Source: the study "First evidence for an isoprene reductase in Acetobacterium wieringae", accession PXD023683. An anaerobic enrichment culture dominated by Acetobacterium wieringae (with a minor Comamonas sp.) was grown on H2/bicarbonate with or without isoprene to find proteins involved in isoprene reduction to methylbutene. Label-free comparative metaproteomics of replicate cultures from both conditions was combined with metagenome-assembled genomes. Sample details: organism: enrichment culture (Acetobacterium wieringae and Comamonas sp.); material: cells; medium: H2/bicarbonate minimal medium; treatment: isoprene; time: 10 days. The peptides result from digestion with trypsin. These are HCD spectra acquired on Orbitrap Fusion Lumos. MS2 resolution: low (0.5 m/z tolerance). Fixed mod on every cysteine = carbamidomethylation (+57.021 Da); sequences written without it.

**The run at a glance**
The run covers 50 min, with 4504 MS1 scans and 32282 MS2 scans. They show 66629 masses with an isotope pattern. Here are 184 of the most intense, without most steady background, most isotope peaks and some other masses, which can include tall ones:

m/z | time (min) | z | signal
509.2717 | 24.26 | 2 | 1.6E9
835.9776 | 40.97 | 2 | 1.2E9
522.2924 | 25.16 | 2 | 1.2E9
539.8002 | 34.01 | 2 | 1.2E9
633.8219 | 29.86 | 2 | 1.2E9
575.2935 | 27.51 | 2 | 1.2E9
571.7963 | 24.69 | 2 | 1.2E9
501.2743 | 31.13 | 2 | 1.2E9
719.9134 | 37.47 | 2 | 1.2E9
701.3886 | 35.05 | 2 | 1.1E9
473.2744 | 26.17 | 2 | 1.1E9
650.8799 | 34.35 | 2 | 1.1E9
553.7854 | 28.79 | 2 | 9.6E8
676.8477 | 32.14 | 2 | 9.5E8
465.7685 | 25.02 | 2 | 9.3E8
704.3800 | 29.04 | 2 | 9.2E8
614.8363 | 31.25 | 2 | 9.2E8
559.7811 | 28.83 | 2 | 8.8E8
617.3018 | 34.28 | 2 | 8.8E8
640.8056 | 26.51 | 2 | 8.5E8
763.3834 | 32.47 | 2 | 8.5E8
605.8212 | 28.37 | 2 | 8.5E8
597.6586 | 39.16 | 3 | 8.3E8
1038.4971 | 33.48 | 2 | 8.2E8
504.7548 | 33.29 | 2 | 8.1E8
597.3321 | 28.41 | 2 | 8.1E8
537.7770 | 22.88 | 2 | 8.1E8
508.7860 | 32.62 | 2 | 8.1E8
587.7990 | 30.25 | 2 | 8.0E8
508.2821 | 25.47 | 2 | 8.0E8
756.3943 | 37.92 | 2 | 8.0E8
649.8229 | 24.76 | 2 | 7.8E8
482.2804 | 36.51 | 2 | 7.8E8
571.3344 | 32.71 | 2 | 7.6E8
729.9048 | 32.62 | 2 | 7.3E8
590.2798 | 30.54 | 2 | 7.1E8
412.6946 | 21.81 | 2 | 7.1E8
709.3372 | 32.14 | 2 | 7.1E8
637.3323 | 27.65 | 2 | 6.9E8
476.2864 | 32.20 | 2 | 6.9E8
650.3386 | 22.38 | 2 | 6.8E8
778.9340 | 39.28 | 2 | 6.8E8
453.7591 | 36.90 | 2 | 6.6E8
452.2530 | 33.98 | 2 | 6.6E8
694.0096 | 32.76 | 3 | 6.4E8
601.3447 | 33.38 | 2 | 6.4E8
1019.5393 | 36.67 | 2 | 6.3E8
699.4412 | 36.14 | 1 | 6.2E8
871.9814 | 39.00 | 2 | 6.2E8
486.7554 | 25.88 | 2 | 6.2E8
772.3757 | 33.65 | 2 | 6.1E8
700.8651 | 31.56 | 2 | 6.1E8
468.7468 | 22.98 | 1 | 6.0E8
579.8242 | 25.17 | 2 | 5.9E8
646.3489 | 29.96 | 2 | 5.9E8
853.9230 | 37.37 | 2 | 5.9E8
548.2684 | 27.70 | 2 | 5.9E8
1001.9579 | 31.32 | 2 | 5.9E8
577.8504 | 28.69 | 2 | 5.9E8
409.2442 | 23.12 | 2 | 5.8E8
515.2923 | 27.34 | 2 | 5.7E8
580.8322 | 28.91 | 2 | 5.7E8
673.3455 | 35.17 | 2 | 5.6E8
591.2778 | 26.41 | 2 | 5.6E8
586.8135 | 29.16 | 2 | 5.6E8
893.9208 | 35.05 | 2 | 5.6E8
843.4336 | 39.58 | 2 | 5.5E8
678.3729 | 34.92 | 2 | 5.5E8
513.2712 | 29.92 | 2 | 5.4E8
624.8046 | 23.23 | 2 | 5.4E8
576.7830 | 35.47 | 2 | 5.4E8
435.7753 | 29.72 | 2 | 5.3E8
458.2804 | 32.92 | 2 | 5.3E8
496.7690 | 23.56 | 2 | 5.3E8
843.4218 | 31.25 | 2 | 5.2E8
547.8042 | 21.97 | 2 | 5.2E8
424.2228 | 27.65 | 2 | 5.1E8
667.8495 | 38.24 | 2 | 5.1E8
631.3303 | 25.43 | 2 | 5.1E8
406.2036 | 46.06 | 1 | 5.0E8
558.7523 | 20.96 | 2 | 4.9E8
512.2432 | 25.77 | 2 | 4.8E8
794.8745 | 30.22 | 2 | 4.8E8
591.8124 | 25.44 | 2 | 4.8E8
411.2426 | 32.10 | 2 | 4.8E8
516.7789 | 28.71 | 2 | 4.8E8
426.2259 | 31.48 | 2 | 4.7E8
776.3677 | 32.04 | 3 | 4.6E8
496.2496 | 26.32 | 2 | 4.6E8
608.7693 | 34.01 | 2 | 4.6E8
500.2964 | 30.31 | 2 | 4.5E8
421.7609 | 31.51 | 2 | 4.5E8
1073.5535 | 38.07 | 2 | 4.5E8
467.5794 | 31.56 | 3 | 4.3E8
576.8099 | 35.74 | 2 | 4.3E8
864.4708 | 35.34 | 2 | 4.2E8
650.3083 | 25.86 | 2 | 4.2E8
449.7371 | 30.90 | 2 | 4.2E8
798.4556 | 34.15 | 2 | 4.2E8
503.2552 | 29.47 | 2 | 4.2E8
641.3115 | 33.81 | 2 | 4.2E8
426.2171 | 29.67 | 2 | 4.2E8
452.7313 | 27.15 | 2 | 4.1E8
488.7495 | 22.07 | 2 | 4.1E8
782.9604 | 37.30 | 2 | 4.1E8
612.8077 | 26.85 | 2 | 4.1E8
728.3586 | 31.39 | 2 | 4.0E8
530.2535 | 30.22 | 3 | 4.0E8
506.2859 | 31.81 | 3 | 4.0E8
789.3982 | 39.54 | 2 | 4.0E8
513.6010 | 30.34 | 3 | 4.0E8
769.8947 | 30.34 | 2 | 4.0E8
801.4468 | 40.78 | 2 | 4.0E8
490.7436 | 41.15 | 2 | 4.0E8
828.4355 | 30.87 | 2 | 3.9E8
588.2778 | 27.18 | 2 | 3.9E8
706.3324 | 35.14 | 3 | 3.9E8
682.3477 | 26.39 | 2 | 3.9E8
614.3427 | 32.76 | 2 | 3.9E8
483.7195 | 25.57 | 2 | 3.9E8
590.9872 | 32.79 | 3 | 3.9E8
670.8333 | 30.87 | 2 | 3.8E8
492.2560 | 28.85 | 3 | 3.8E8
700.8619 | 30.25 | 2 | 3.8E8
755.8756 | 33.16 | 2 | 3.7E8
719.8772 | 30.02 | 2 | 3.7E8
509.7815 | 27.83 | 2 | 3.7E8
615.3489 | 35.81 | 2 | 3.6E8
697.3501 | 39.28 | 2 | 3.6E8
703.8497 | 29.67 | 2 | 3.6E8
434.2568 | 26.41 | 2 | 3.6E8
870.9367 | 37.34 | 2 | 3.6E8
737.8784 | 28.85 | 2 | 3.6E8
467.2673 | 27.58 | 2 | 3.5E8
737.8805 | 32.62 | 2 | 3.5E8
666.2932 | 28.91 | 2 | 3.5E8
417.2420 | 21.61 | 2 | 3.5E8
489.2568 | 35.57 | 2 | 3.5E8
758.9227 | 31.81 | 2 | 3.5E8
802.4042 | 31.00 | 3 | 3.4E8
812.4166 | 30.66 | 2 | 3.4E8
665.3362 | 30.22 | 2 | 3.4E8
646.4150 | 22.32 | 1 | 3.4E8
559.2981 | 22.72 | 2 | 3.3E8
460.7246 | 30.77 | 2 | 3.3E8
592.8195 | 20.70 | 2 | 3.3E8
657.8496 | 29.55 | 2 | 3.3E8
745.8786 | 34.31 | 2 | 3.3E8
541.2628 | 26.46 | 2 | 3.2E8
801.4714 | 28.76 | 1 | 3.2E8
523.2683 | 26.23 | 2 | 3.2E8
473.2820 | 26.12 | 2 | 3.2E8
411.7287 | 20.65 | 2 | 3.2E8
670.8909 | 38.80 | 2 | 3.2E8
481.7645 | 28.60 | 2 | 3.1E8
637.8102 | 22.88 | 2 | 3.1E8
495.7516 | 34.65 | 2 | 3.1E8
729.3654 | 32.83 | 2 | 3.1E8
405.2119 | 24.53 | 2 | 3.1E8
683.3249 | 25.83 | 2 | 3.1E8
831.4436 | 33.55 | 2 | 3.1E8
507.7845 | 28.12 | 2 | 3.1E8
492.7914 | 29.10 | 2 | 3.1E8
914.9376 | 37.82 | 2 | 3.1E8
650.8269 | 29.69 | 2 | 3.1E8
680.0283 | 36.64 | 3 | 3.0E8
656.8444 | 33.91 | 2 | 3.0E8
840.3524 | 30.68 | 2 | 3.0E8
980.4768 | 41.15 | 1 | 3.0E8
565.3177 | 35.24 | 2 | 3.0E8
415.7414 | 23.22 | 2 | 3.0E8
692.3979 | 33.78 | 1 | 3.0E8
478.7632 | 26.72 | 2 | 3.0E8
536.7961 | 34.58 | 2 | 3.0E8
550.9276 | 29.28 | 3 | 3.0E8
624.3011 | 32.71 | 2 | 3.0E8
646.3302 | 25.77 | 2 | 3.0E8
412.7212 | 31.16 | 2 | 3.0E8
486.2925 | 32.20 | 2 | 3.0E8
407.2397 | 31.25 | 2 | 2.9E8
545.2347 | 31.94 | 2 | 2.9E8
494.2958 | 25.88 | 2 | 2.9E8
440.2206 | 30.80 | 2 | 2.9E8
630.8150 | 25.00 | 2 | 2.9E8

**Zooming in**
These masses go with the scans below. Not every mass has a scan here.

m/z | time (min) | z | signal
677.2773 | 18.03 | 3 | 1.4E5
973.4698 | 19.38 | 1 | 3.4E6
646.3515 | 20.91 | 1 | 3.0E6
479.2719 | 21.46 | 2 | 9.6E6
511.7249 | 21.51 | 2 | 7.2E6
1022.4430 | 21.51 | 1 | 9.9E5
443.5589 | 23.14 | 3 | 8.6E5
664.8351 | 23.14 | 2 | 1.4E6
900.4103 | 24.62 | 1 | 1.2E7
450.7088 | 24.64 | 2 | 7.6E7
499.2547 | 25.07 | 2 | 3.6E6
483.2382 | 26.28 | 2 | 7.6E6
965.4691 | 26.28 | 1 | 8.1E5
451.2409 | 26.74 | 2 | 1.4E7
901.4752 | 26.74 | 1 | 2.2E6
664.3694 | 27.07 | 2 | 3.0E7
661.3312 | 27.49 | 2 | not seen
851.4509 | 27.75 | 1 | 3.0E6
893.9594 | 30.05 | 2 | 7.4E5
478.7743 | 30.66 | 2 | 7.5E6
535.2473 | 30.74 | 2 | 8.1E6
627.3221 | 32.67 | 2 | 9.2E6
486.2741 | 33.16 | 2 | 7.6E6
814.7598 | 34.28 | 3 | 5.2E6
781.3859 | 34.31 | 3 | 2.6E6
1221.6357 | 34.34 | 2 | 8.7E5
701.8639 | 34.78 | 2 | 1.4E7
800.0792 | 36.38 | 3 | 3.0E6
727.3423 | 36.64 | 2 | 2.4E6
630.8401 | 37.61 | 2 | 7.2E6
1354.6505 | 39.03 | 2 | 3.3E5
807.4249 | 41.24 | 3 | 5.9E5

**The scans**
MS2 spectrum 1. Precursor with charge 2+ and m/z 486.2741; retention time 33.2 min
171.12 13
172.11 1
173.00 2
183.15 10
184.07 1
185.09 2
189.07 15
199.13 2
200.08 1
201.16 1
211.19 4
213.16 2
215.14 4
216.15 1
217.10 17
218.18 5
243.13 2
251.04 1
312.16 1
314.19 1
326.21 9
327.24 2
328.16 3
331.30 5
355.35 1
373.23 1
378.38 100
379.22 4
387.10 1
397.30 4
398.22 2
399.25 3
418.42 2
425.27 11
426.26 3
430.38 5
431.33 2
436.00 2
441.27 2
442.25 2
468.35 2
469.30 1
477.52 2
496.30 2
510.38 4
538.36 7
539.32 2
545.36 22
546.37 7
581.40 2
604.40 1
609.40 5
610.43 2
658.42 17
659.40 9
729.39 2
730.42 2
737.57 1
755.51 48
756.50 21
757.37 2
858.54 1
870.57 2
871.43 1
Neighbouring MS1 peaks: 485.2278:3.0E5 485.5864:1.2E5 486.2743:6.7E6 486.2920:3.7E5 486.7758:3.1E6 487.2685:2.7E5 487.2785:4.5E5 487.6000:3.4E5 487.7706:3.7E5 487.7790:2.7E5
Peak identities: {"a2": 189.07, "b2": 217.10, "y2": 218.18, "y3": 331.30, "y7++": 378.38, "a4": 399.25, "y4": 430.38, "y4 isotope": 431.33, "y5": 545.36, "y5 isotope": 546.37, "y6": 658.42, "y6 isotope": 659.40, "y7": 755.51, "y7 isotope": 756.50}
ID: TDPIDVLAK
Assignment confidence: 99%

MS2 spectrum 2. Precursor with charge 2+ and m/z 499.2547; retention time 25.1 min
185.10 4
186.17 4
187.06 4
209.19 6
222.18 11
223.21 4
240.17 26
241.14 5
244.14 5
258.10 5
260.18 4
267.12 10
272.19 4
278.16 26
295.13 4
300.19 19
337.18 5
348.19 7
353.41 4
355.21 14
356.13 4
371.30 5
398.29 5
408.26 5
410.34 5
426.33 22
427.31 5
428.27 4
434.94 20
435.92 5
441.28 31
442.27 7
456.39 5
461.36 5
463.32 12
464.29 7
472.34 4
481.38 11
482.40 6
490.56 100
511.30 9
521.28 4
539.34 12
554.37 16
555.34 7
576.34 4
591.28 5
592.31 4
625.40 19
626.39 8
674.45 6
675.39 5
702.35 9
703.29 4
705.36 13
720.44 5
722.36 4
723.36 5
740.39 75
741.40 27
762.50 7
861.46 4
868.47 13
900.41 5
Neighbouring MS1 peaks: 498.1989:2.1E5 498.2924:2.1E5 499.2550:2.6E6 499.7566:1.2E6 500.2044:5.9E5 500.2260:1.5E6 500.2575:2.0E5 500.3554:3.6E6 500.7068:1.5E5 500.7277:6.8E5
Peak identities: {"b2-H2O": 240.17, "b2": 258.10, "y2-H2O": 260.18, "y2": 278.16, "b3-H2O": 355.21, "y7++": 434.94, "y3": 441.28, "y3 isotope": 442.27, "precursor-H2O++": 490.56, "b5-H2O": 539.34, "y4": 554.37, "y4 isotope": 555.34, "y5": 625.40, "y5 isotope": 626.39, "b6-H2O": 702.35, "b6": 720.44, "y6-H2O": 722.36, "y6-NH3": 723.36, "y6": 740.39, "y6 isotope": 741.40, "y7": 868.47}
ID: EKDALYMK
Assignment confidence: 99%

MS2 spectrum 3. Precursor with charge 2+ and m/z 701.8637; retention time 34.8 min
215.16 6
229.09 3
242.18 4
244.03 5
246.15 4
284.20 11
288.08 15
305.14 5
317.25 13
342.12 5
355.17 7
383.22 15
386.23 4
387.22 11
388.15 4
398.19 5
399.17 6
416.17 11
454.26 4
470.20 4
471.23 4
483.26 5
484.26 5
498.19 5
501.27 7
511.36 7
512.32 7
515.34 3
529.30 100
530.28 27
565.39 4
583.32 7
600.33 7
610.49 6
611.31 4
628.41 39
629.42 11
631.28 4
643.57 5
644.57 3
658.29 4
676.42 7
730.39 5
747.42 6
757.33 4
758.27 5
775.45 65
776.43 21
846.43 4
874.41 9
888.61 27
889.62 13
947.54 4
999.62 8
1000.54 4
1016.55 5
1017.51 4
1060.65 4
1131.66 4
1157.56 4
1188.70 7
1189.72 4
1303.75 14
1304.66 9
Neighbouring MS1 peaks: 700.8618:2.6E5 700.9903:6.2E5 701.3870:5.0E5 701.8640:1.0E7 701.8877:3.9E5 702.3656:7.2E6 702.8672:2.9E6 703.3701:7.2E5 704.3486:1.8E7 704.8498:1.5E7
Peak identities: {"b4": 386.23, "y3": 387.22, "y3 isotope": 388.15, "b5": 515.34, "b6-H2O": 610.49, "b6": 628.41, "b6 isotope": 629.42, "y7": 775.45, "y7 isotope": 776.43, "y8": 888.61, "y8 isotope": 889.62, "b10-NH3": 999.62, "b10": 1016.55, "b11": 1131.66, "y11-H2O": 1157.56, "y12": 1303.75, "y12 isotope": 1304.66}
ID: VKGTELETASDPR
Assignment confidence: 85%
Runners-up: other (confidence 15%)

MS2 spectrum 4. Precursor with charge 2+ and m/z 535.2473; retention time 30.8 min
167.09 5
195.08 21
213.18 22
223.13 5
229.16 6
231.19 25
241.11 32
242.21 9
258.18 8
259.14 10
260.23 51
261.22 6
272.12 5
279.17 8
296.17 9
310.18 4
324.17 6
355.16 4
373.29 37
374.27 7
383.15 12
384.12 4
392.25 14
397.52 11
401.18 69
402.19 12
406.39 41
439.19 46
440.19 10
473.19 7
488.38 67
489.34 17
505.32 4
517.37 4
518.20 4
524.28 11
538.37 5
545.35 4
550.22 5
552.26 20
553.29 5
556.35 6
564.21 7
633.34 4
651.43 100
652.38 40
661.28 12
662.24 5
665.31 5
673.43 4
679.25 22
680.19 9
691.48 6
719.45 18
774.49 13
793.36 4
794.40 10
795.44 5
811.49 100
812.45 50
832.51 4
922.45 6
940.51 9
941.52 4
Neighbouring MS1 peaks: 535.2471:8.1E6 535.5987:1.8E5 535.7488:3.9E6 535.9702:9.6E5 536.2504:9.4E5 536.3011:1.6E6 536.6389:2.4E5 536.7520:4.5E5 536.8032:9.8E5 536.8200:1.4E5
Peak identities: {"a2": 231.19, "b2-H2O": 241.11, "b2": 259.14, "y2": 260.23, "y3": 373.29, "y3 isotope": 374.27, "b3-H2O": 401.18, "b3-H2O isotope": 402.19, "y6++": 406.39, "y4": 488.38, "y4 isotope": 489.34, "b4-H2O": 564.21, "y5-H2O": 633.34, "y5": 651.43, "y5 isotope": 652.38, "b5-H2O": 679.25, "b5-H2O isotope": 680.19, "y6-NH3": 794.40, "y6-NH3 isotope": 795.44, "y6": 811.49, "y6 isotope": 812.45, "y7-H2O": 922.45, "y7": 940.51, "y7 isotope": 941.52}
ID: EECYDILK
Assignment confidence: 99%

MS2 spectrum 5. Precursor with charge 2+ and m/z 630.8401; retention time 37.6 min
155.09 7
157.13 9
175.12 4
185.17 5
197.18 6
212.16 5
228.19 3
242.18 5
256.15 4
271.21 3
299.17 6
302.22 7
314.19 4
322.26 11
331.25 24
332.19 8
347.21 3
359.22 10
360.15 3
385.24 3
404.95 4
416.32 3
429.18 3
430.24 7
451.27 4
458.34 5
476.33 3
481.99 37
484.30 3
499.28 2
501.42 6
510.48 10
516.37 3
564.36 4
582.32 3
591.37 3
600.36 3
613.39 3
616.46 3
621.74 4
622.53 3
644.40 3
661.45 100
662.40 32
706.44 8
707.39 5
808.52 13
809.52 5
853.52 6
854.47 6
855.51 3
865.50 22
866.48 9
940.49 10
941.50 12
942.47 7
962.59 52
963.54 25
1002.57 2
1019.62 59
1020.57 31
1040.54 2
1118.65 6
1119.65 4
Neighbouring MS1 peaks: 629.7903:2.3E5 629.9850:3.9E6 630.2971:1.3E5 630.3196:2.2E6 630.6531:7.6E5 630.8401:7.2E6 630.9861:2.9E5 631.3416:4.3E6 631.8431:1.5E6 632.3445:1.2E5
Peak identities: {"y1-H2O": 157.13, "y1": 175.12, "b3": 242.18, "a4": 271.21, "b4": 299.17, "y2": 322.26, "y3": 451.27, "y8++": 481.99, "y9++": 510.48, "y4": 564.36, "b7-H2O": 582.32, "b7": 600.36, "y5-NH3": 644.40, "y5": 661.45, "y5 isotope": 662.40, "y6": 808.52, "y6 isotope": 809.52, "y7": 865.50, "y7 isotope": 866.48, "y8": 962.59, "y8 isotope": 963.54, "y9-NH3": 1002.57, "y9": 1019.62, "y9 isotope": 1020.57, "y10": 1118.65, "y10 isotope": 1119.65}
ID: AAVGPGFPIEFR
Assignment confidence: 99%

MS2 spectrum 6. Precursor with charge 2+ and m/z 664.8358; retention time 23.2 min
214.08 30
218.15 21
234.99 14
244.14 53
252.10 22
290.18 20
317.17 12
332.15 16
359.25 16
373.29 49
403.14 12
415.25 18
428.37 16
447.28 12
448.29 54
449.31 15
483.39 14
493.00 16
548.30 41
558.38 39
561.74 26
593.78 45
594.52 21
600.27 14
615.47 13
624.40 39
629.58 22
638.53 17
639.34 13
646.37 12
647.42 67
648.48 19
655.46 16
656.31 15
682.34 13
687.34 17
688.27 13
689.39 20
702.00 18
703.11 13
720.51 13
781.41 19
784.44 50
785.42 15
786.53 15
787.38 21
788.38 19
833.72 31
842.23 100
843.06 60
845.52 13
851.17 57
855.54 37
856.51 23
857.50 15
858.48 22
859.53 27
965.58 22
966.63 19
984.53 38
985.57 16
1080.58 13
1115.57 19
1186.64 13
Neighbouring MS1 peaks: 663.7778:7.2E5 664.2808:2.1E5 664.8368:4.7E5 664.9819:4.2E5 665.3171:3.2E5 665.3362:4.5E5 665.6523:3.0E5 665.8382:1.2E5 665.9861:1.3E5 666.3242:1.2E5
Peak identities: {"b3": 214.08, "y2": 218.15, "a4": 317.17, "y8++": 428.37, "y4": 447.28, "y9++": 493.00, "y5": 548.30, "y10++": 558.38, "y11++": 593.78, "y12++": 629.58, "y6": 647.42, "y6 isotope": 648.48, "b7": 682.34, "b8": 781.41, "y7": 784.44, "y7 isotope": 785.42, "y8": 855.54, "y8 isotope": 856.51, "y9": 984.53, "y9 isotope": 985.57, "y10": 1115.57, "y11": 1186.64}
ID: AAAMEAHVTTQAK
Assignment confidence: 99%

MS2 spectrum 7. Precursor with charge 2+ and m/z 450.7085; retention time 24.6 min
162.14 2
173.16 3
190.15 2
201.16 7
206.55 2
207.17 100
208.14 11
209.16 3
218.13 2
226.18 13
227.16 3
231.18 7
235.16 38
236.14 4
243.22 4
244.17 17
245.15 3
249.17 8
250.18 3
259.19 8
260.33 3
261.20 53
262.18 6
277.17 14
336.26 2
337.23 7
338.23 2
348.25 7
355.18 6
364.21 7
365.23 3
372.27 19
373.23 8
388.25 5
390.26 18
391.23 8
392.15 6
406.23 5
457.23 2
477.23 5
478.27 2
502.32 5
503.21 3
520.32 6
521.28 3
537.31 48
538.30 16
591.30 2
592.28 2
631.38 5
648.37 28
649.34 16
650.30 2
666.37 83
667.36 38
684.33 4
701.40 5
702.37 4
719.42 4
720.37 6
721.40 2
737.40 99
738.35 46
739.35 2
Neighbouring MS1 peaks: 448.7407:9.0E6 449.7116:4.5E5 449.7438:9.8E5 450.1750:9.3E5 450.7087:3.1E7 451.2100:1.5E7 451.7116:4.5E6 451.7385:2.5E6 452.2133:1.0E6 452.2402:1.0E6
Peak identities: {"a2": 207.17, "b2": 235.16, "y2-H2O": 243.22, "y2-NH3": 244.17, "y2": 261.20, "a3": 336.26, "b3": 364.21, "y3-H2O": 372.27, "y3": 390.26, "y4-NH3": 520.32, "y4": 537.31, "y4 isotope": 538.30, "y5-H2O": 648.37, "y5": 666.37, "y5 isotope": 667.36, "y6-H2O": 719.42, "y6-NH3": 720.37, "y6-NH3 isotope": 721.40, "y6": 737.40, "y6 isotope": 738.35}
ID: YAEFENK
Assignment confidence: 99%

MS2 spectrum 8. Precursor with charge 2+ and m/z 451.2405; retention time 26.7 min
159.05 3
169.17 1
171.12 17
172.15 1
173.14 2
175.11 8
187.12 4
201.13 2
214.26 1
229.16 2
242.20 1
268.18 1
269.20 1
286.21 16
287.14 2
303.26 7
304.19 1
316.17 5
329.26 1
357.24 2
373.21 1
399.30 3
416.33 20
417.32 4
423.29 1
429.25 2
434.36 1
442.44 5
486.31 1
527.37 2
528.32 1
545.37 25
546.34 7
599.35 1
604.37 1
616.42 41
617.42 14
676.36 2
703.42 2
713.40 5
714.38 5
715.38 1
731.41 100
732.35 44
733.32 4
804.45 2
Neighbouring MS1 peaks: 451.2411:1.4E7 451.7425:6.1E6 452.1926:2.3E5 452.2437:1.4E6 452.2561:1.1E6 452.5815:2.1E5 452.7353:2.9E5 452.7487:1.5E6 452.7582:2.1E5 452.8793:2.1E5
Peak identities: {"b2": 171.12, "y1": 175.11, "b3": 286.21, "y2": 303.26, "y3-NH3": 399.30, "y3": 416.33, "y3 isotope": 417.32, "precursor-H2O++": 442.44, "y4-H2O": 527.37, "y4": 545.37, "y4 isotope": 546.34, "y5": 616.42, "y5 isotope": 617.42, "y6-H2O": 713.40, "y6-NH3": 714.38, "y6-NH3 isotope": 715.38, "y6": 731.41, "y6 isotope": 732.35}
ID: GLDAEIQR
Assignment confidence: 99%

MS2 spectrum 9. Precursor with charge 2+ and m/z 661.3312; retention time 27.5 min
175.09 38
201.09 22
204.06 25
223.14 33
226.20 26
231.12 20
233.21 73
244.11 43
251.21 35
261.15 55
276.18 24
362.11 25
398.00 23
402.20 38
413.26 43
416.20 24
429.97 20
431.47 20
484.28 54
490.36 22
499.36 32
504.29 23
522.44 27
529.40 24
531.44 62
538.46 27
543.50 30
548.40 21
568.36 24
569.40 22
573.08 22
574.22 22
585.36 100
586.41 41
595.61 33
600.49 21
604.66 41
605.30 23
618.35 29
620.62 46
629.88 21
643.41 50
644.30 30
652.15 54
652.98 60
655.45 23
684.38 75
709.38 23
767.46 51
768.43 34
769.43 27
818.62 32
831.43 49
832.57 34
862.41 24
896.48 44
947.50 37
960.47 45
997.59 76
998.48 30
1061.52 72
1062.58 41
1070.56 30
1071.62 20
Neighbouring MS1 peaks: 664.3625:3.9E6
Peak identities: {"y1": 175.09, "a2": 233.21, "b2": 261.15, "y2": 276.18, "b3": 362.11, "y3": 413.26, "y7++": 416.20, "y4": 484.28, "y9-H2O++": 522.44, "y9++": 531.44, "y5-NH3": 568.36, "y5": 585.36, "y5 isotope": 586.41, "precursor-H2O++": 652.15, "y6": 684.38, "a6": 709.38, "y7": 831.43, "y8": 960.47, "y9": 1061.52, "y9 isotope": 1062.58}
ID: LFTEM(ox)VTAHTR
Assignment confidence: 99%

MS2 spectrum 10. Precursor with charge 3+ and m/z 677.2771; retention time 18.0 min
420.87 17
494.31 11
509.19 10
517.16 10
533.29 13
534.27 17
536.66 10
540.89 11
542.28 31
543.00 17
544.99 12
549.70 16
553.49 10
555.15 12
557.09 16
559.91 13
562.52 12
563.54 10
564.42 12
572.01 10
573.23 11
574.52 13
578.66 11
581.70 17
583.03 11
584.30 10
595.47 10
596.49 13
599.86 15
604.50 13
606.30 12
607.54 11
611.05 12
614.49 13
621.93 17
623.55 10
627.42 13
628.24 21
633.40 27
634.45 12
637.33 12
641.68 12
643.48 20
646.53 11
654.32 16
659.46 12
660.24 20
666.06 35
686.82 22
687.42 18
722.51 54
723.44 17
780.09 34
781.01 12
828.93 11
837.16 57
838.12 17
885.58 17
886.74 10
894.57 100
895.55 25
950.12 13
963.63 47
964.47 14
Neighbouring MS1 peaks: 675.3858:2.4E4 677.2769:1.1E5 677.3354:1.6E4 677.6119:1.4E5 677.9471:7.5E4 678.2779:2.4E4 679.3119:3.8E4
Peak identities: {"y8++": 542.28, "y9++": 599.86, "y10++": 643.48, "b12++": 660.24, "y11++": 686.82, "y12++": 722.51, "y13++": 780.09, "y14++": 837.16, "y15++": 894.57}
ID: NQDNDASSDQDEHNERR
Assignment confidence: 99%

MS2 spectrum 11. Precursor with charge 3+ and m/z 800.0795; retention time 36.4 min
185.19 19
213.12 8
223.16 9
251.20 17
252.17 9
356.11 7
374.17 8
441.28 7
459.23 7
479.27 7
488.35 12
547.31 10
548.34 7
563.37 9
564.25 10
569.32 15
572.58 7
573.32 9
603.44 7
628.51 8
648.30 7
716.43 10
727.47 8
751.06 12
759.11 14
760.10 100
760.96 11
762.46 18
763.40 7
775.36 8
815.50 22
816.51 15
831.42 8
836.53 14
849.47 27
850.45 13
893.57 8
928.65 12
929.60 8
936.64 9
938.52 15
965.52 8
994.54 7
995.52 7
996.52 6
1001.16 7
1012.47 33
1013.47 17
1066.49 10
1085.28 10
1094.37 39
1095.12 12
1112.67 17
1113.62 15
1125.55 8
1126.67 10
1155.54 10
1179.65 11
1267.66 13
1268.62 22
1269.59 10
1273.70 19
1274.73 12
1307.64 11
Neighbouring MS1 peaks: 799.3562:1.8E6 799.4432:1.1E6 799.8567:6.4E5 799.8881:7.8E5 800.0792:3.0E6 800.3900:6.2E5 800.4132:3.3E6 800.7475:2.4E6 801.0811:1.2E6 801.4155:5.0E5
Peak identities: {"b3": 356.11, "y6": 547.31, "y11++": 563.37, "b5": 569.32, "b10++": 573.32, "y7": 648.30, "b6": 716.43, "y8": 762.46, "y8 isotope": 763.40, "b13++": 775.36, "b7": 815.50, "b7 isotope": 816.51, "y9-H2O": 831.42, "y9": 849.47, "y9 isotope": 850.45, "b8": 928.65, "b8 isotope": 929.60, "y10-H2O": 994.54, "y10-NH3": 995.52, "y10": 1012.47, "y10 isotope": 1013.47, "y11": 1125.55, "b10-H2O or b21++": 1126.67, "b11": 1273.70, "b11 isotope": 1274.73}
ID: KNINVFVLDTEIYSNTGGQASK
Assignment confidence: 99%

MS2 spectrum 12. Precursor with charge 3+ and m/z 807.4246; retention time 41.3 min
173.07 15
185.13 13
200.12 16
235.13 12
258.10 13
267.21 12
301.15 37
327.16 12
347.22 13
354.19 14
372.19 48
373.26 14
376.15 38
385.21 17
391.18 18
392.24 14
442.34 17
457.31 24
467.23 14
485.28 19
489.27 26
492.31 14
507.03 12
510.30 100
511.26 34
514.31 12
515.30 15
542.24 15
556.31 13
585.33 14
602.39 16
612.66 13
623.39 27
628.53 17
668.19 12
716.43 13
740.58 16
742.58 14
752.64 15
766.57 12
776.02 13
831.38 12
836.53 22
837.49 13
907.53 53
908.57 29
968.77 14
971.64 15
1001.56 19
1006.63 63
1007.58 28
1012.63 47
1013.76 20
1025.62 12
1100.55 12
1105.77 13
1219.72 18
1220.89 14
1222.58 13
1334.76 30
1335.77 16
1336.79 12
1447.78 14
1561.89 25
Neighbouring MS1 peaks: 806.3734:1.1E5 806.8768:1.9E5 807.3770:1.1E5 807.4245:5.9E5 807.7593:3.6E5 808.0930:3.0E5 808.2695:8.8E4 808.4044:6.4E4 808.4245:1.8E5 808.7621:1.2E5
Peak identities: {"b2": 173.07, "y2-H2O": 258.10, "b3": 301.15, "b4-H2O": 354.19, "b4": 372.19, "b4 isotope": 373.26, "a5": 457.31, "b5-H2O": 467.23, "b5": 485.28, "y4-H2O": 492.31, "y4": 510.30, "y4 isotope": 511.26, "a6": 514.31, "b6": 542.24, "y5": 623.39, "y12++": 668.19, "y7": 836.53, "y7 isotope": 837.49, "y8": 907.53, "y8 isotope": 908.57, "y18++": 968.77, "y9": 1006.63, "y9 isotope": 1007.58, "y10": 1105.77, "y11": 1219.72, "y11 isotope": 1220.89, "y12": 1334.76, "y12 isotope": 1335.77, "y13": 1447.78, "y14": 1561.89}
ID: TAQAIGSMVNIDNVVANVLPHEK
Assignment confidence: 99%

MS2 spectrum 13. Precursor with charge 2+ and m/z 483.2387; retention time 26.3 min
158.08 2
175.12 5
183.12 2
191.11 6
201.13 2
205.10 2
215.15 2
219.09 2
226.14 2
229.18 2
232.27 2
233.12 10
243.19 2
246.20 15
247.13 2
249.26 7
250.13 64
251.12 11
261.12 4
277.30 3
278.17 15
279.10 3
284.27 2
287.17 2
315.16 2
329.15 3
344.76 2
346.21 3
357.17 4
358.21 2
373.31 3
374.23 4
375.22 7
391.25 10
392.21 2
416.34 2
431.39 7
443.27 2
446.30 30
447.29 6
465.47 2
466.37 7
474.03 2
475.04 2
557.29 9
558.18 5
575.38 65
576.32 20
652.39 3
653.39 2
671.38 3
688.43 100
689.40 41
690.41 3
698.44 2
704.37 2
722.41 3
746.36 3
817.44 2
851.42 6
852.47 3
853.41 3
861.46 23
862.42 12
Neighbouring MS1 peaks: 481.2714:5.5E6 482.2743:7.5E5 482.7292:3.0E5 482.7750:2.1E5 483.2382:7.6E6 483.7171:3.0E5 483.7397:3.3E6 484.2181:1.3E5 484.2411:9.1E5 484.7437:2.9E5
Peak identities: {"y1": 175.12, "y2-NH3": 229.18, "y2": 246.20, "a2": 250.13, "b2-NH3": 261.12, "b2": 278.17, "y6++": 344.76, "y3-H2O": 357.17, "b3-H2O": 373.31, "b3-NH3": 374.23, "y3": 375.22, "b3": 391.25, "b3 isotope": 392.21, "y4": 446.30, "y4 isotope": 447.29, "y5-H2O": 557.29, "y5": 575.38, "y5 isotope": 576.32, "y6-NH3": 671.38, "y6": 688.43, "y6 isotope": 689.40, "y7": 851.42, "y7 isotope": 852.47}
ID: NYLEAEAR
Assignment confidence: 99%

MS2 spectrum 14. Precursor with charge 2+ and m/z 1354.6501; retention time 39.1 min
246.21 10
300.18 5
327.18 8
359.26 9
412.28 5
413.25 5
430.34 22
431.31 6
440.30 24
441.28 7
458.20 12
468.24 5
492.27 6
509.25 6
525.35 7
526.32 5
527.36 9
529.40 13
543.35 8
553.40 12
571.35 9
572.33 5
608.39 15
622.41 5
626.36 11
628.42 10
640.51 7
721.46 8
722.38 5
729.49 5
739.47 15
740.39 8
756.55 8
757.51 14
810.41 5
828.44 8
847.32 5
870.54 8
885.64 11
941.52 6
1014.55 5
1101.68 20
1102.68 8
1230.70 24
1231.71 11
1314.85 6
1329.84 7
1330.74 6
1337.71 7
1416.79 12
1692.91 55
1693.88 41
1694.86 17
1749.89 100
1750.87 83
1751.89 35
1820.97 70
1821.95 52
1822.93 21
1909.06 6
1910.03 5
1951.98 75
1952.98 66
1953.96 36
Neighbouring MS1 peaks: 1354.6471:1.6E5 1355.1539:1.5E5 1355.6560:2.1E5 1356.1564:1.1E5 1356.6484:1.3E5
Peak identities: {"y2": 246.21, "b3": 300.18, "y3": 359.26, "y4-H2O": 412.28, "y4-NH3": 413.25, "y4": 430.34, "y4 isotope": 431.31, "b5-H2O": 440.30, "b5": 458.20, "y5": 529.40, "a6": 543.35, "b6-H2O": 553.40, "b6": 571.35, "y6": 628.42, "b7-H2O": 640.51, "a8": 729.49, "b8-H2O or y7-NH3": 739.47, "y7": 756.55, "b8": 757.51, "y15-H2O++": 828.44, "y8": 885.64, "y10": 1101.68, "y10 isotope": 1102.68, "y11": 1230.70, "y11 isotope": 1231.71, "y12": 1329.84, "y12 isotope": 1330.74, "y13": 1416.79, "b18": 1820.97, "b18 isotope": 1821.95}
ID: IGEGTISVM(ox)AGPCSVESEEQVVAIAR with an M+3 precursor
Assignment confidence: 85%
Runners-up: other (confidence 15%)

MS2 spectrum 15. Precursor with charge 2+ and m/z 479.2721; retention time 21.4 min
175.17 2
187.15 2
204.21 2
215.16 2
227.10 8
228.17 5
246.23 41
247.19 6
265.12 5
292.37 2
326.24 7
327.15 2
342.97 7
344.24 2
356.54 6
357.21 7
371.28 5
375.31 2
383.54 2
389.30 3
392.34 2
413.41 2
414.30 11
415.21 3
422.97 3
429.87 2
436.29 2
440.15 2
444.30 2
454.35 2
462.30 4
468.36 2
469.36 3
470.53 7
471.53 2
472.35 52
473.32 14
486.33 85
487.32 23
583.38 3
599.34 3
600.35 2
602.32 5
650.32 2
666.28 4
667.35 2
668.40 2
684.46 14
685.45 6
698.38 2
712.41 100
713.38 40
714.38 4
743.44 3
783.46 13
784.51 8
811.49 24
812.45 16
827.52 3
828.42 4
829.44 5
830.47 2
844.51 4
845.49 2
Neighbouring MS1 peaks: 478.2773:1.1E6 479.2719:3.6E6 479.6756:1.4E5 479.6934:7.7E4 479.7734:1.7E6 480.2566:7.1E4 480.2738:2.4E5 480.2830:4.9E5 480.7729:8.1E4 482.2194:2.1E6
Peak identities: {"a2": 187.15, "b2": 215.16, "y2": 246.23, "y3-H2O": 357.21, "b3": 371.28, "y3": 375.31, "y4-H2O": 454.35, "b4-NH3": 469.36, "y4": 472.35, "y4 isotope": 473.32, "b4": 486.33, "b4 isotope": 487.32, "b5": 583.38, "a6": 684.46, "b6": 712.41, "b6 isotope": 713.38, "y6": 743.44, "a7": 783.46, "b7": 811.49, "b7 isotope": 812.45, "y7-NH3": 827.52, "y7": 844.51, "y7 isotope": 845.49}
ID: LTRDPEVK
Assignment confidence: 99%

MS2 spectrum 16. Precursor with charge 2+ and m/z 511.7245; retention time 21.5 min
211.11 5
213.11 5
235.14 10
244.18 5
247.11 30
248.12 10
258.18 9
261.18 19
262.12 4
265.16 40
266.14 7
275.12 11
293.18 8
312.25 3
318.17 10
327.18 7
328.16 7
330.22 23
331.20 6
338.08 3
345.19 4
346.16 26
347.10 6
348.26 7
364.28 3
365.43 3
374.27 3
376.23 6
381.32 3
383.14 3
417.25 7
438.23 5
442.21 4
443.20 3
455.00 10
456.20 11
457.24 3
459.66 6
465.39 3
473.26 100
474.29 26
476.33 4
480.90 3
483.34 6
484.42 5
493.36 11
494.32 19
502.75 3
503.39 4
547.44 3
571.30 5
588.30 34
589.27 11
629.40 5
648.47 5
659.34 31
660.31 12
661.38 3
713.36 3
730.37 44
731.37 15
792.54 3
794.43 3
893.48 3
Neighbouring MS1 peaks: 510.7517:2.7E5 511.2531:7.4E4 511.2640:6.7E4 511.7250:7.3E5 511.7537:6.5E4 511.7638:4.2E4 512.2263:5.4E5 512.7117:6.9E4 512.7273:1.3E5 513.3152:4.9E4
Peak identities: {"y2-NH3": 244.18, "y2": 261.18, "a2": 265.16, "b2-H2O": 275.12, "b2": 293.18, "y6++": 330.22, "b3-H2O": 346.16, "b3": 364.28, "y3": 376.23, "b4-H2O": 417.25, "y4-NH3": 456.20, "y4-NH3 isotope": 457.24, "y4": 473.26, "y4 isotope": 474.29, "y5-NH3": 571.30, "y5": 588.30, "y5 isotope": 589.27, "y6": 659.34, "y6 isotope": 660.31, "y7-NH3": 713.36, "y7": 730.37, "y7 isotope": 731.37, "y8": 893.48}
ID: EYAADPDNK
Assignment confidence: 99%

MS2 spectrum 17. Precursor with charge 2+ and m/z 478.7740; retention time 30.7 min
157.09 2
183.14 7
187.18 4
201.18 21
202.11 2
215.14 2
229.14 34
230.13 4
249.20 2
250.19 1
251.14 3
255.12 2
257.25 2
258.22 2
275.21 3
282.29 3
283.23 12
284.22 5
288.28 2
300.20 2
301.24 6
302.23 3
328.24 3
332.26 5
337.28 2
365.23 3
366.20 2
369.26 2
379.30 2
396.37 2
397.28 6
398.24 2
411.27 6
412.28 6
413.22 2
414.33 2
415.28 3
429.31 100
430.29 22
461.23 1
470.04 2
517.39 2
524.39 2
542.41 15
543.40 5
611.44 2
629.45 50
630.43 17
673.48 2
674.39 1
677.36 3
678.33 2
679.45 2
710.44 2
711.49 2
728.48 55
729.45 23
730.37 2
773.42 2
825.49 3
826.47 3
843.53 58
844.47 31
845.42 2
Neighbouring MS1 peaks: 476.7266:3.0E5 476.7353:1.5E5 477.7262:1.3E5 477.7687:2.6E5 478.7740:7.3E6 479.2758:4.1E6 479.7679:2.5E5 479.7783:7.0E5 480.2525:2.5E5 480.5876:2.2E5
Peak identities: {"a2": 201.18, "b2": 229.14, "y2-H2O": 257.25, "y2-NH3": 258.22, "y2": 275.21, "b3": 328.24, "y3": 332.26, "b4-H2O": 397.28, "b4-H2O isotope": 398.24, "y4-H2O": 411.27, "y4-NH3": 412.28, "y4-NH3 isotope": 413.22, "b4": 415.28, "y4": 429.31, "y4 isotope": 430.29, "y5-H2O": 524.39, "y5": 542.41, "y5 isotope": 543.40, "y6": 629.45, "y6 isotope": 630.43, "y7-NH3": 711.49, "y7": 728.48, "y7 isotope": 729.45, "y8-H2O": 825.49, "y8-NH3": 826.47, "y8": 843.53, "y8 isotope": 844.47}
ID: IDVSLPGQK
Assignment confidence: 99%

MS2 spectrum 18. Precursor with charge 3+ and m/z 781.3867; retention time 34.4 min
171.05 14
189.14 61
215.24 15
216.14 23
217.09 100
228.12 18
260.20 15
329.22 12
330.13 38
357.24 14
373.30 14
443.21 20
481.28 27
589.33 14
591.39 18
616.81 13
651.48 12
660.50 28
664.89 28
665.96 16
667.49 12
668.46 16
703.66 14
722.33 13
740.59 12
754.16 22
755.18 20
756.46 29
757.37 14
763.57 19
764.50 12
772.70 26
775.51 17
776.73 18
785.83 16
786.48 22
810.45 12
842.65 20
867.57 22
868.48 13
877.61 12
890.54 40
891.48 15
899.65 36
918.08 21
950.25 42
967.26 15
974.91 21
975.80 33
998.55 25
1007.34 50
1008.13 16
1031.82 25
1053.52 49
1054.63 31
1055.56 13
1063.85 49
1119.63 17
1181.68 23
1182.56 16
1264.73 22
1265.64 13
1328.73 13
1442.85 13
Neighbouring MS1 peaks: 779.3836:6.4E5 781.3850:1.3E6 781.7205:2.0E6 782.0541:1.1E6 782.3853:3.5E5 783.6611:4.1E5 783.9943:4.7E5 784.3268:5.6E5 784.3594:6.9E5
Peak identities: {"a2": 189.14, "b2": 217.09, "y2": 260.20, "b3": 330.13, "y3": 373.30, "y5": 589.33, "y10++": 591.39, "y6": 660.50, "y11++": 664.89, "y7": 775.51, "y13++": 785.83, "y14++": 842.65, "b15++": 877.61, "y8": 890.54, "y8 isotope": 891.48, "y15++": 899.65, "y16++": 950.25, "y17++": 1007.34, "y9": 1053.52, "y9 isotope": 1054.63, "y18++": 1063.85, "y10": 1181.68, "y10 isotope": 1182.56, "y11": 1328.73}
ID: SELNTNLEIM(ox)KYDDATDIIK
Assignment confidence: 99%

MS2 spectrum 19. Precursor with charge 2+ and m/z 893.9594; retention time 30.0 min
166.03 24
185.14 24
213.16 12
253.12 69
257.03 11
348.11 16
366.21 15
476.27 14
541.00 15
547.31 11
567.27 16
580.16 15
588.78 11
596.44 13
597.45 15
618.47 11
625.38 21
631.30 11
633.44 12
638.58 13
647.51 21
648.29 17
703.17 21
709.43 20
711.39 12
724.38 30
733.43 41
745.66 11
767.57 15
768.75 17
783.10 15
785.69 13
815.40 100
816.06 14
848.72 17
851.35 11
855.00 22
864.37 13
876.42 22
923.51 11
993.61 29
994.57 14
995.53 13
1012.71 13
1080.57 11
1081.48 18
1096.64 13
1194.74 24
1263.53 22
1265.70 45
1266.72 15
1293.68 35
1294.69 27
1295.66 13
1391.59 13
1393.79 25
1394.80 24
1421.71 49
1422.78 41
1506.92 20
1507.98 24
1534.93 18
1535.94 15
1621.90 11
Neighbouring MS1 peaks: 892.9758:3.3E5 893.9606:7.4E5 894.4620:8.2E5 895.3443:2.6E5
Peak identities: {"y1": 166.03, "a2": 185.14, "b2": 213.16, "y2": 253.12, "y3-H2O": 348.11, "y3": 366.21, "y4-H2O": 476.27, "b10++": 541.00, "b5": 596.44, "b12++": 647.51, "b13++": 711.39, "b9": 993.61, "b9 isotope": 994.57, "b10": 1080.57, "b11": 1194.74, "a12": 1265.70, "b12": 1293.68, "b12 isotope": 1294.69, "a13": 1393.79, "b13": 1421.71, "b13 isotope": 1422.78, "b14": 1534.93, "b14 isotope": 1535.94, "b15": 1621.90}
ID: LVLNRPQGDSNVQLSM(ox)
Assignment confidence: 99%

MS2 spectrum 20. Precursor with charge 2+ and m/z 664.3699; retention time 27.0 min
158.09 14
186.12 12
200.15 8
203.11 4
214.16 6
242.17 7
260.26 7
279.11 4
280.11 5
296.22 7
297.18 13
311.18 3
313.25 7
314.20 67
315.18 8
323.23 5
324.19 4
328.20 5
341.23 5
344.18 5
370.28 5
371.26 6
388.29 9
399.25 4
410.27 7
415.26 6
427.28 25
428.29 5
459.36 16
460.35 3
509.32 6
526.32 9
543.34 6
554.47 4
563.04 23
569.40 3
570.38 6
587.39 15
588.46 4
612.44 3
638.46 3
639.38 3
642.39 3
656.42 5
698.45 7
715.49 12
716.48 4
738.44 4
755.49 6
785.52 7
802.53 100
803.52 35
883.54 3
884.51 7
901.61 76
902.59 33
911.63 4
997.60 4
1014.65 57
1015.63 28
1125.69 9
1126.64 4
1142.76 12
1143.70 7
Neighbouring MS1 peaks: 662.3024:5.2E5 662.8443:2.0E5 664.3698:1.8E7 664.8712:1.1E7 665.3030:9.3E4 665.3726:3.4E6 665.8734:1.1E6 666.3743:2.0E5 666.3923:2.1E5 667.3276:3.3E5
Peak identities: {"a2": 158.09, "b2": 186.12, "y2-H2O": 242.17, "y2": 260.26, "b3-H2O": 296.22, "b3-NH3": 297.18, "b3": 314.20, "y3-H2O": 370.28, "y3-NH3": 371.26, "y3": 388.29, "a4": 399.25, "b4-NH3": 410.27, "b4": 427.28, "b4 isotope": 428.29, "y4": 459.36, "y4 isotope": 460.35, "b5-NH3": 509.32, "b5": 526.32, "y10-H2O++": 563.04, "y5-H2O": 569.40, "y5-NH3": 570.38, "y5": 587.39, "y5 isotope": 588.46, "y6-NH3": 698.45, "y6": 715.49, "y6 isotope": 716.48, "y7-NH3": 785.52, "y7": 802.53, "y7 isotope": 803.52, "y8-H2O": 883.54, "y8-NH3": 884.51, "y8": 901.61, "y8 isotope": 902.59, "y9-NH3": 997.60, "y9": 1014.65, "y9 isotope": 1015.63, "y10-NH3": 1125.69, "y10-NH3 isotope": 1126.64, "y10": 1142.76, "y10 isotope": 1143.70}
ID: NAQLVSQQAQLK
Assignment confidence: 99%

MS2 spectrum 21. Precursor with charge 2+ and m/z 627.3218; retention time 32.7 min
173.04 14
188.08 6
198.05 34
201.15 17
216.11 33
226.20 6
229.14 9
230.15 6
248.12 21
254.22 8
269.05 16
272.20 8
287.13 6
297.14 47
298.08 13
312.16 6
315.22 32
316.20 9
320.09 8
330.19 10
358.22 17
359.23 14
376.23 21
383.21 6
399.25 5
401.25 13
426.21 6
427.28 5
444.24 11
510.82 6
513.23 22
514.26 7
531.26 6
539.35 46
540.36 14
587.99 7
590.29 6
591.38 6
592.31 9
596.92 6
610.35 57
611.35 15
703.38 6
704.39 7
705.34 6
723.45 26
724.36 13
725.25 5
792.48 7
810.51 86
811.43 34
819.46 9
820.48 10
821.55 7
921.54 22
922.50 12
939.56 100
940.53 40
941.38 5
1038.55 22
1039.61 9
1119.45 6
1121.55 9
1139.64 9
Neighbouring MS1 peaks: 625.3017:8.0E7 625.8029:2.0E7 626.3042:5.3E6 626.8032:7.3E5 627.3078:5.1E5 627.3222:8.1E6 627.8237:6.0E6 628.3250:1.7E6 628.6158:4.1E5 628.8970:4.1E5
Peak identities: {"a2": 188.08, "b2-H2O": 198.05, "b2": 216.11, "y2": 248.12, "a3": 287.13, "b3-H2O": 297.14, "b3": 315.22, "y3-H2O": 358.22, "y3": 376.23, "b4-H2O": 426.21, "b4": 444.24, "y9-H2O++": 510.82, "b5-H2O": 513.23, "b5": 531.26, "y4": 539.35, "y4 isotope": 540.36, "y5-H2O": 592.31, "y5": 610.35, "y5 isotope": 611.35, "y6": 723.45, "y6 isotope": 724.36, "y7-H2O": 792.48, "y7": 810.51, "y7 isotope": 811.43, "y8-H2O": 921.54, "y8": 939.56, "y8 isotope": 940.53, "y9": 1038.55, "y9 isotope": 1039.61, "y10-H2O": 1121.55, "y10": 1139.64}
ID: (carb)-ATVESLAYQTK
Assignment confidence: 75%
Runners-up: other (confidence 25%)

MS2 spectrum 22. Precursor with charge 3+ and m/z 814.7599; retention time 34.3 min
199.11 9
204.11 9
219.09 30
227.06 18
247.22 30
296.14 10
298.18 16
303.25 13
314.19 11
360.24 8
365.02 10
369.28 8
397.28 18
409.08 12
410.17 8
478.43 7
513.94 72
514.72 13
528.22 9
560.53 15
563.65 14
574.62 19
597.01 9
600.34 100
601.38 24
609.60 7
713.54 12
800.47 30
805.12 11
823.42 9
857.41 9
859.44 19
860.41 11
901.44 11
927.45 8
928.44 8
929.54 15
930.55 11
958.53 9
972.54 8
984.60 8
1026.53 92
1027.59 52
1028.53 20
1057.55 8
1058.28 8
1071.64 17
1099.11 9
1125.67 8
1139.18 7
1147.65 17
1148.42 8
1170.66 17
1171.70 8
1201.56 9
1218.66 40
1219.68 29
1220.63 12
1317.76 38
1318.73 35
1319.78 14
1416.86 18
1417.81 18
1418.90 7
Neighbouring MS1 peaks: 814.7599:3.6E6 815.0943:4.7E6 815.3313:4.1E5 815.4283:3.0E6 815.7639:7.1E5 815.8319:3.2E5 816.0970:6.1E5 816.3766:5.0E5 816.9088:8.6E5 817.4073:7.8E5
Peak identities: {"y2": 204.11, "b2": 247.22, "y3": 303.25, "b3": 360.24, "y10++": 513.94, "y11++": 563.65, "b10++": 574.62, "y6": 600.34, "y6 isotope": 601.38, "y7": 713.54, "y8": 800.47, "b8": 927.45, "y9": 929.54, "y9 isotope": 930.55, "b9": 984.60, "y10": 1026.53, "y10 isotope": 1027.59, "y11": 1125.67, "b10": 1147.65, "b11": 1218.66, "b11 isotope": 1219.68, "b12": 1317.76, "b12 isotope": 1318.73, "b13": 1416.86, "b13 isotope": 1417.81}
ID: VFITSQNHGYAVVPESIPAEVGK
Assignment confidence: 99%

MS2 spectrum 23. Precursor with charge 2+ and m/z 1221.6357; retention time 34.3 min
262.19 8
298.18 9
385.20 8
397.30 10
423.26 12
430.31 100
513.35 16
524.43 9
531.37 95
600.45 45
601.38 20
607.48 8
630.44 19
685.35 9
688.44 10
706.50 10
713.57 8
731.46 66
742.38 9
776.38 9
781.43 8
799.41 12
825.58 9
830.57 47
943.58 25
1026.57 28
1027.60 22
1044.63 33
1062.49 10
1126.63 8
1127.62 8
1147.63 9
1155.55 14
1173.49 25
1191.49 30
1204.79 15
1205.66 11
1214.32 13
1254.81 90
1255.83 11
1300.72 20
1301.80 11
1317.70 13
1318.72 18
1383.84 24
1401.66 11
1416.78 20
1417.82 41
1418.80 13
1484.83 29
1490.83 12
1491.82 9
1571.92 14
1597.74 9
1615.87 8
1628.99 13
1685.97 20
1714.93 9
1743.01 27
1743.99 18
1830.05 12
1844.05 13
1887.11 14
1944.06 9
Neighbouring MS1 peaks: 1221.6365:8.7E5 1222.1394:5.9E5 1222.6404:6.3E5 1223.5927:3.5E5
The same neutral mass as scan 22, at another charge and at about the same time. Recurring here: scan 22's b10, b12, b13, y6, y7 and y10.
Peak identities: {"y6": 600.45, "y6 isotope": 601.38, "y7": 713.57, "y10": 1026.57, "y10 isotope": 1027.60, "b10": 1147.63, "b12-NH3": 1300.72, "b12-NH3 isotope": 1301.80, "b12": 1317.70, "b13": 1416.78}
ID: VFITSQNHGYAVVPESIPAEVGK
Assignment confidence: 60%
Runners-up: other (confidence 40%)

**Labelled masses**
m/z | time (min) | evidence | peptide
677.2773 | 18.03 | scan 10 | NQDNDASSDQDEHNERR
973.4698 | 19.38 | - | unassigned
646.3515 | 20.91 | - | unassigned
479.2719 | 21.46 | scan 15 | LTRDPEVK
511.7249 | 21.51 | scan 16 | EYAADPDNK
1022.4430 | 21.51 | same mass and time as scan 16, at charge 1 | EYAADPDNK
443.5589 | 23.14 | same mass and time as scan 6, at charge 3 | AAAMEAHVTTQAK
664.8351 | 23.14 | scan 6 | AAAMEAHVTTQAK
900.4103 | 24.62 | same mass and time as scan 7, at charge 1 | YAEFENK
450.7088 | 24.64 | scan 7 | YAEFENK
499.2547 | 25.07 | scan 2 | EKDALYMK
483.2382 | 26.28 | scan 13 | NYLEAEAR
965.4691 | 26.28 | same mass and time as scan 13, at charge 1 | NYLEAEAR
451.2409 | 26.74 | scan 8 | GLDAEIQR
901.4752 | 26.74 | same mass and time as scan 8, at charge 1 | GLDAEIQR
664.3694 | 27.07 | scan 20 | NAQLVSQQAQLK
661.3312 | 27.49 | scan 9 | LFTEM(ox)VTAHTR
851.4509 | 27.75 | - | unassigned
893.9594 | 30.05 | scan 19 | LVLNRPQGDSNVQLSM(ox)
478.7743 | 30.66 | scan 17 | IDVSLPGQK
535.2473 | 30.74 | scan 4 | EECYDILK
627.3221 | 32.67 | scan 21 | (carb)-ATVESLAYQTK (uncertain)
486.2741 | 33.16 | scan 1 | TDPIDVLAK
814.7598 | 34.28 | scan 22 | VFITSQNHGYAVVPESIPAEVGK
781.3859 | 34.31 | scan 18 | SELNTNLEIM(ox)KYDDATDIIK
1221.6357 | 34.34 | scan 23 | VFITSQNHGYAVVPESIPAEVGK (uncertain)
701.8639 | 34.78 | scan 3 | VKGTELETASDPR
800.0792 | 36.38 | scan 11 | KNINVFVLDTEIYSNTGGQASK
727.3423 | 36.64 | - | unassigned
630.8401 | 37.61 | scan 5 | AAVGPGFPIEFR
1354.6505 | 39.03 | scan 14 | IGEGTISVM(ox)AGPCSVESEEQVVAIAR with an M+3 precursor
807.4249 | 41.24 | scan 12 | TAQAIGSMVNIDNVVANVLPHEK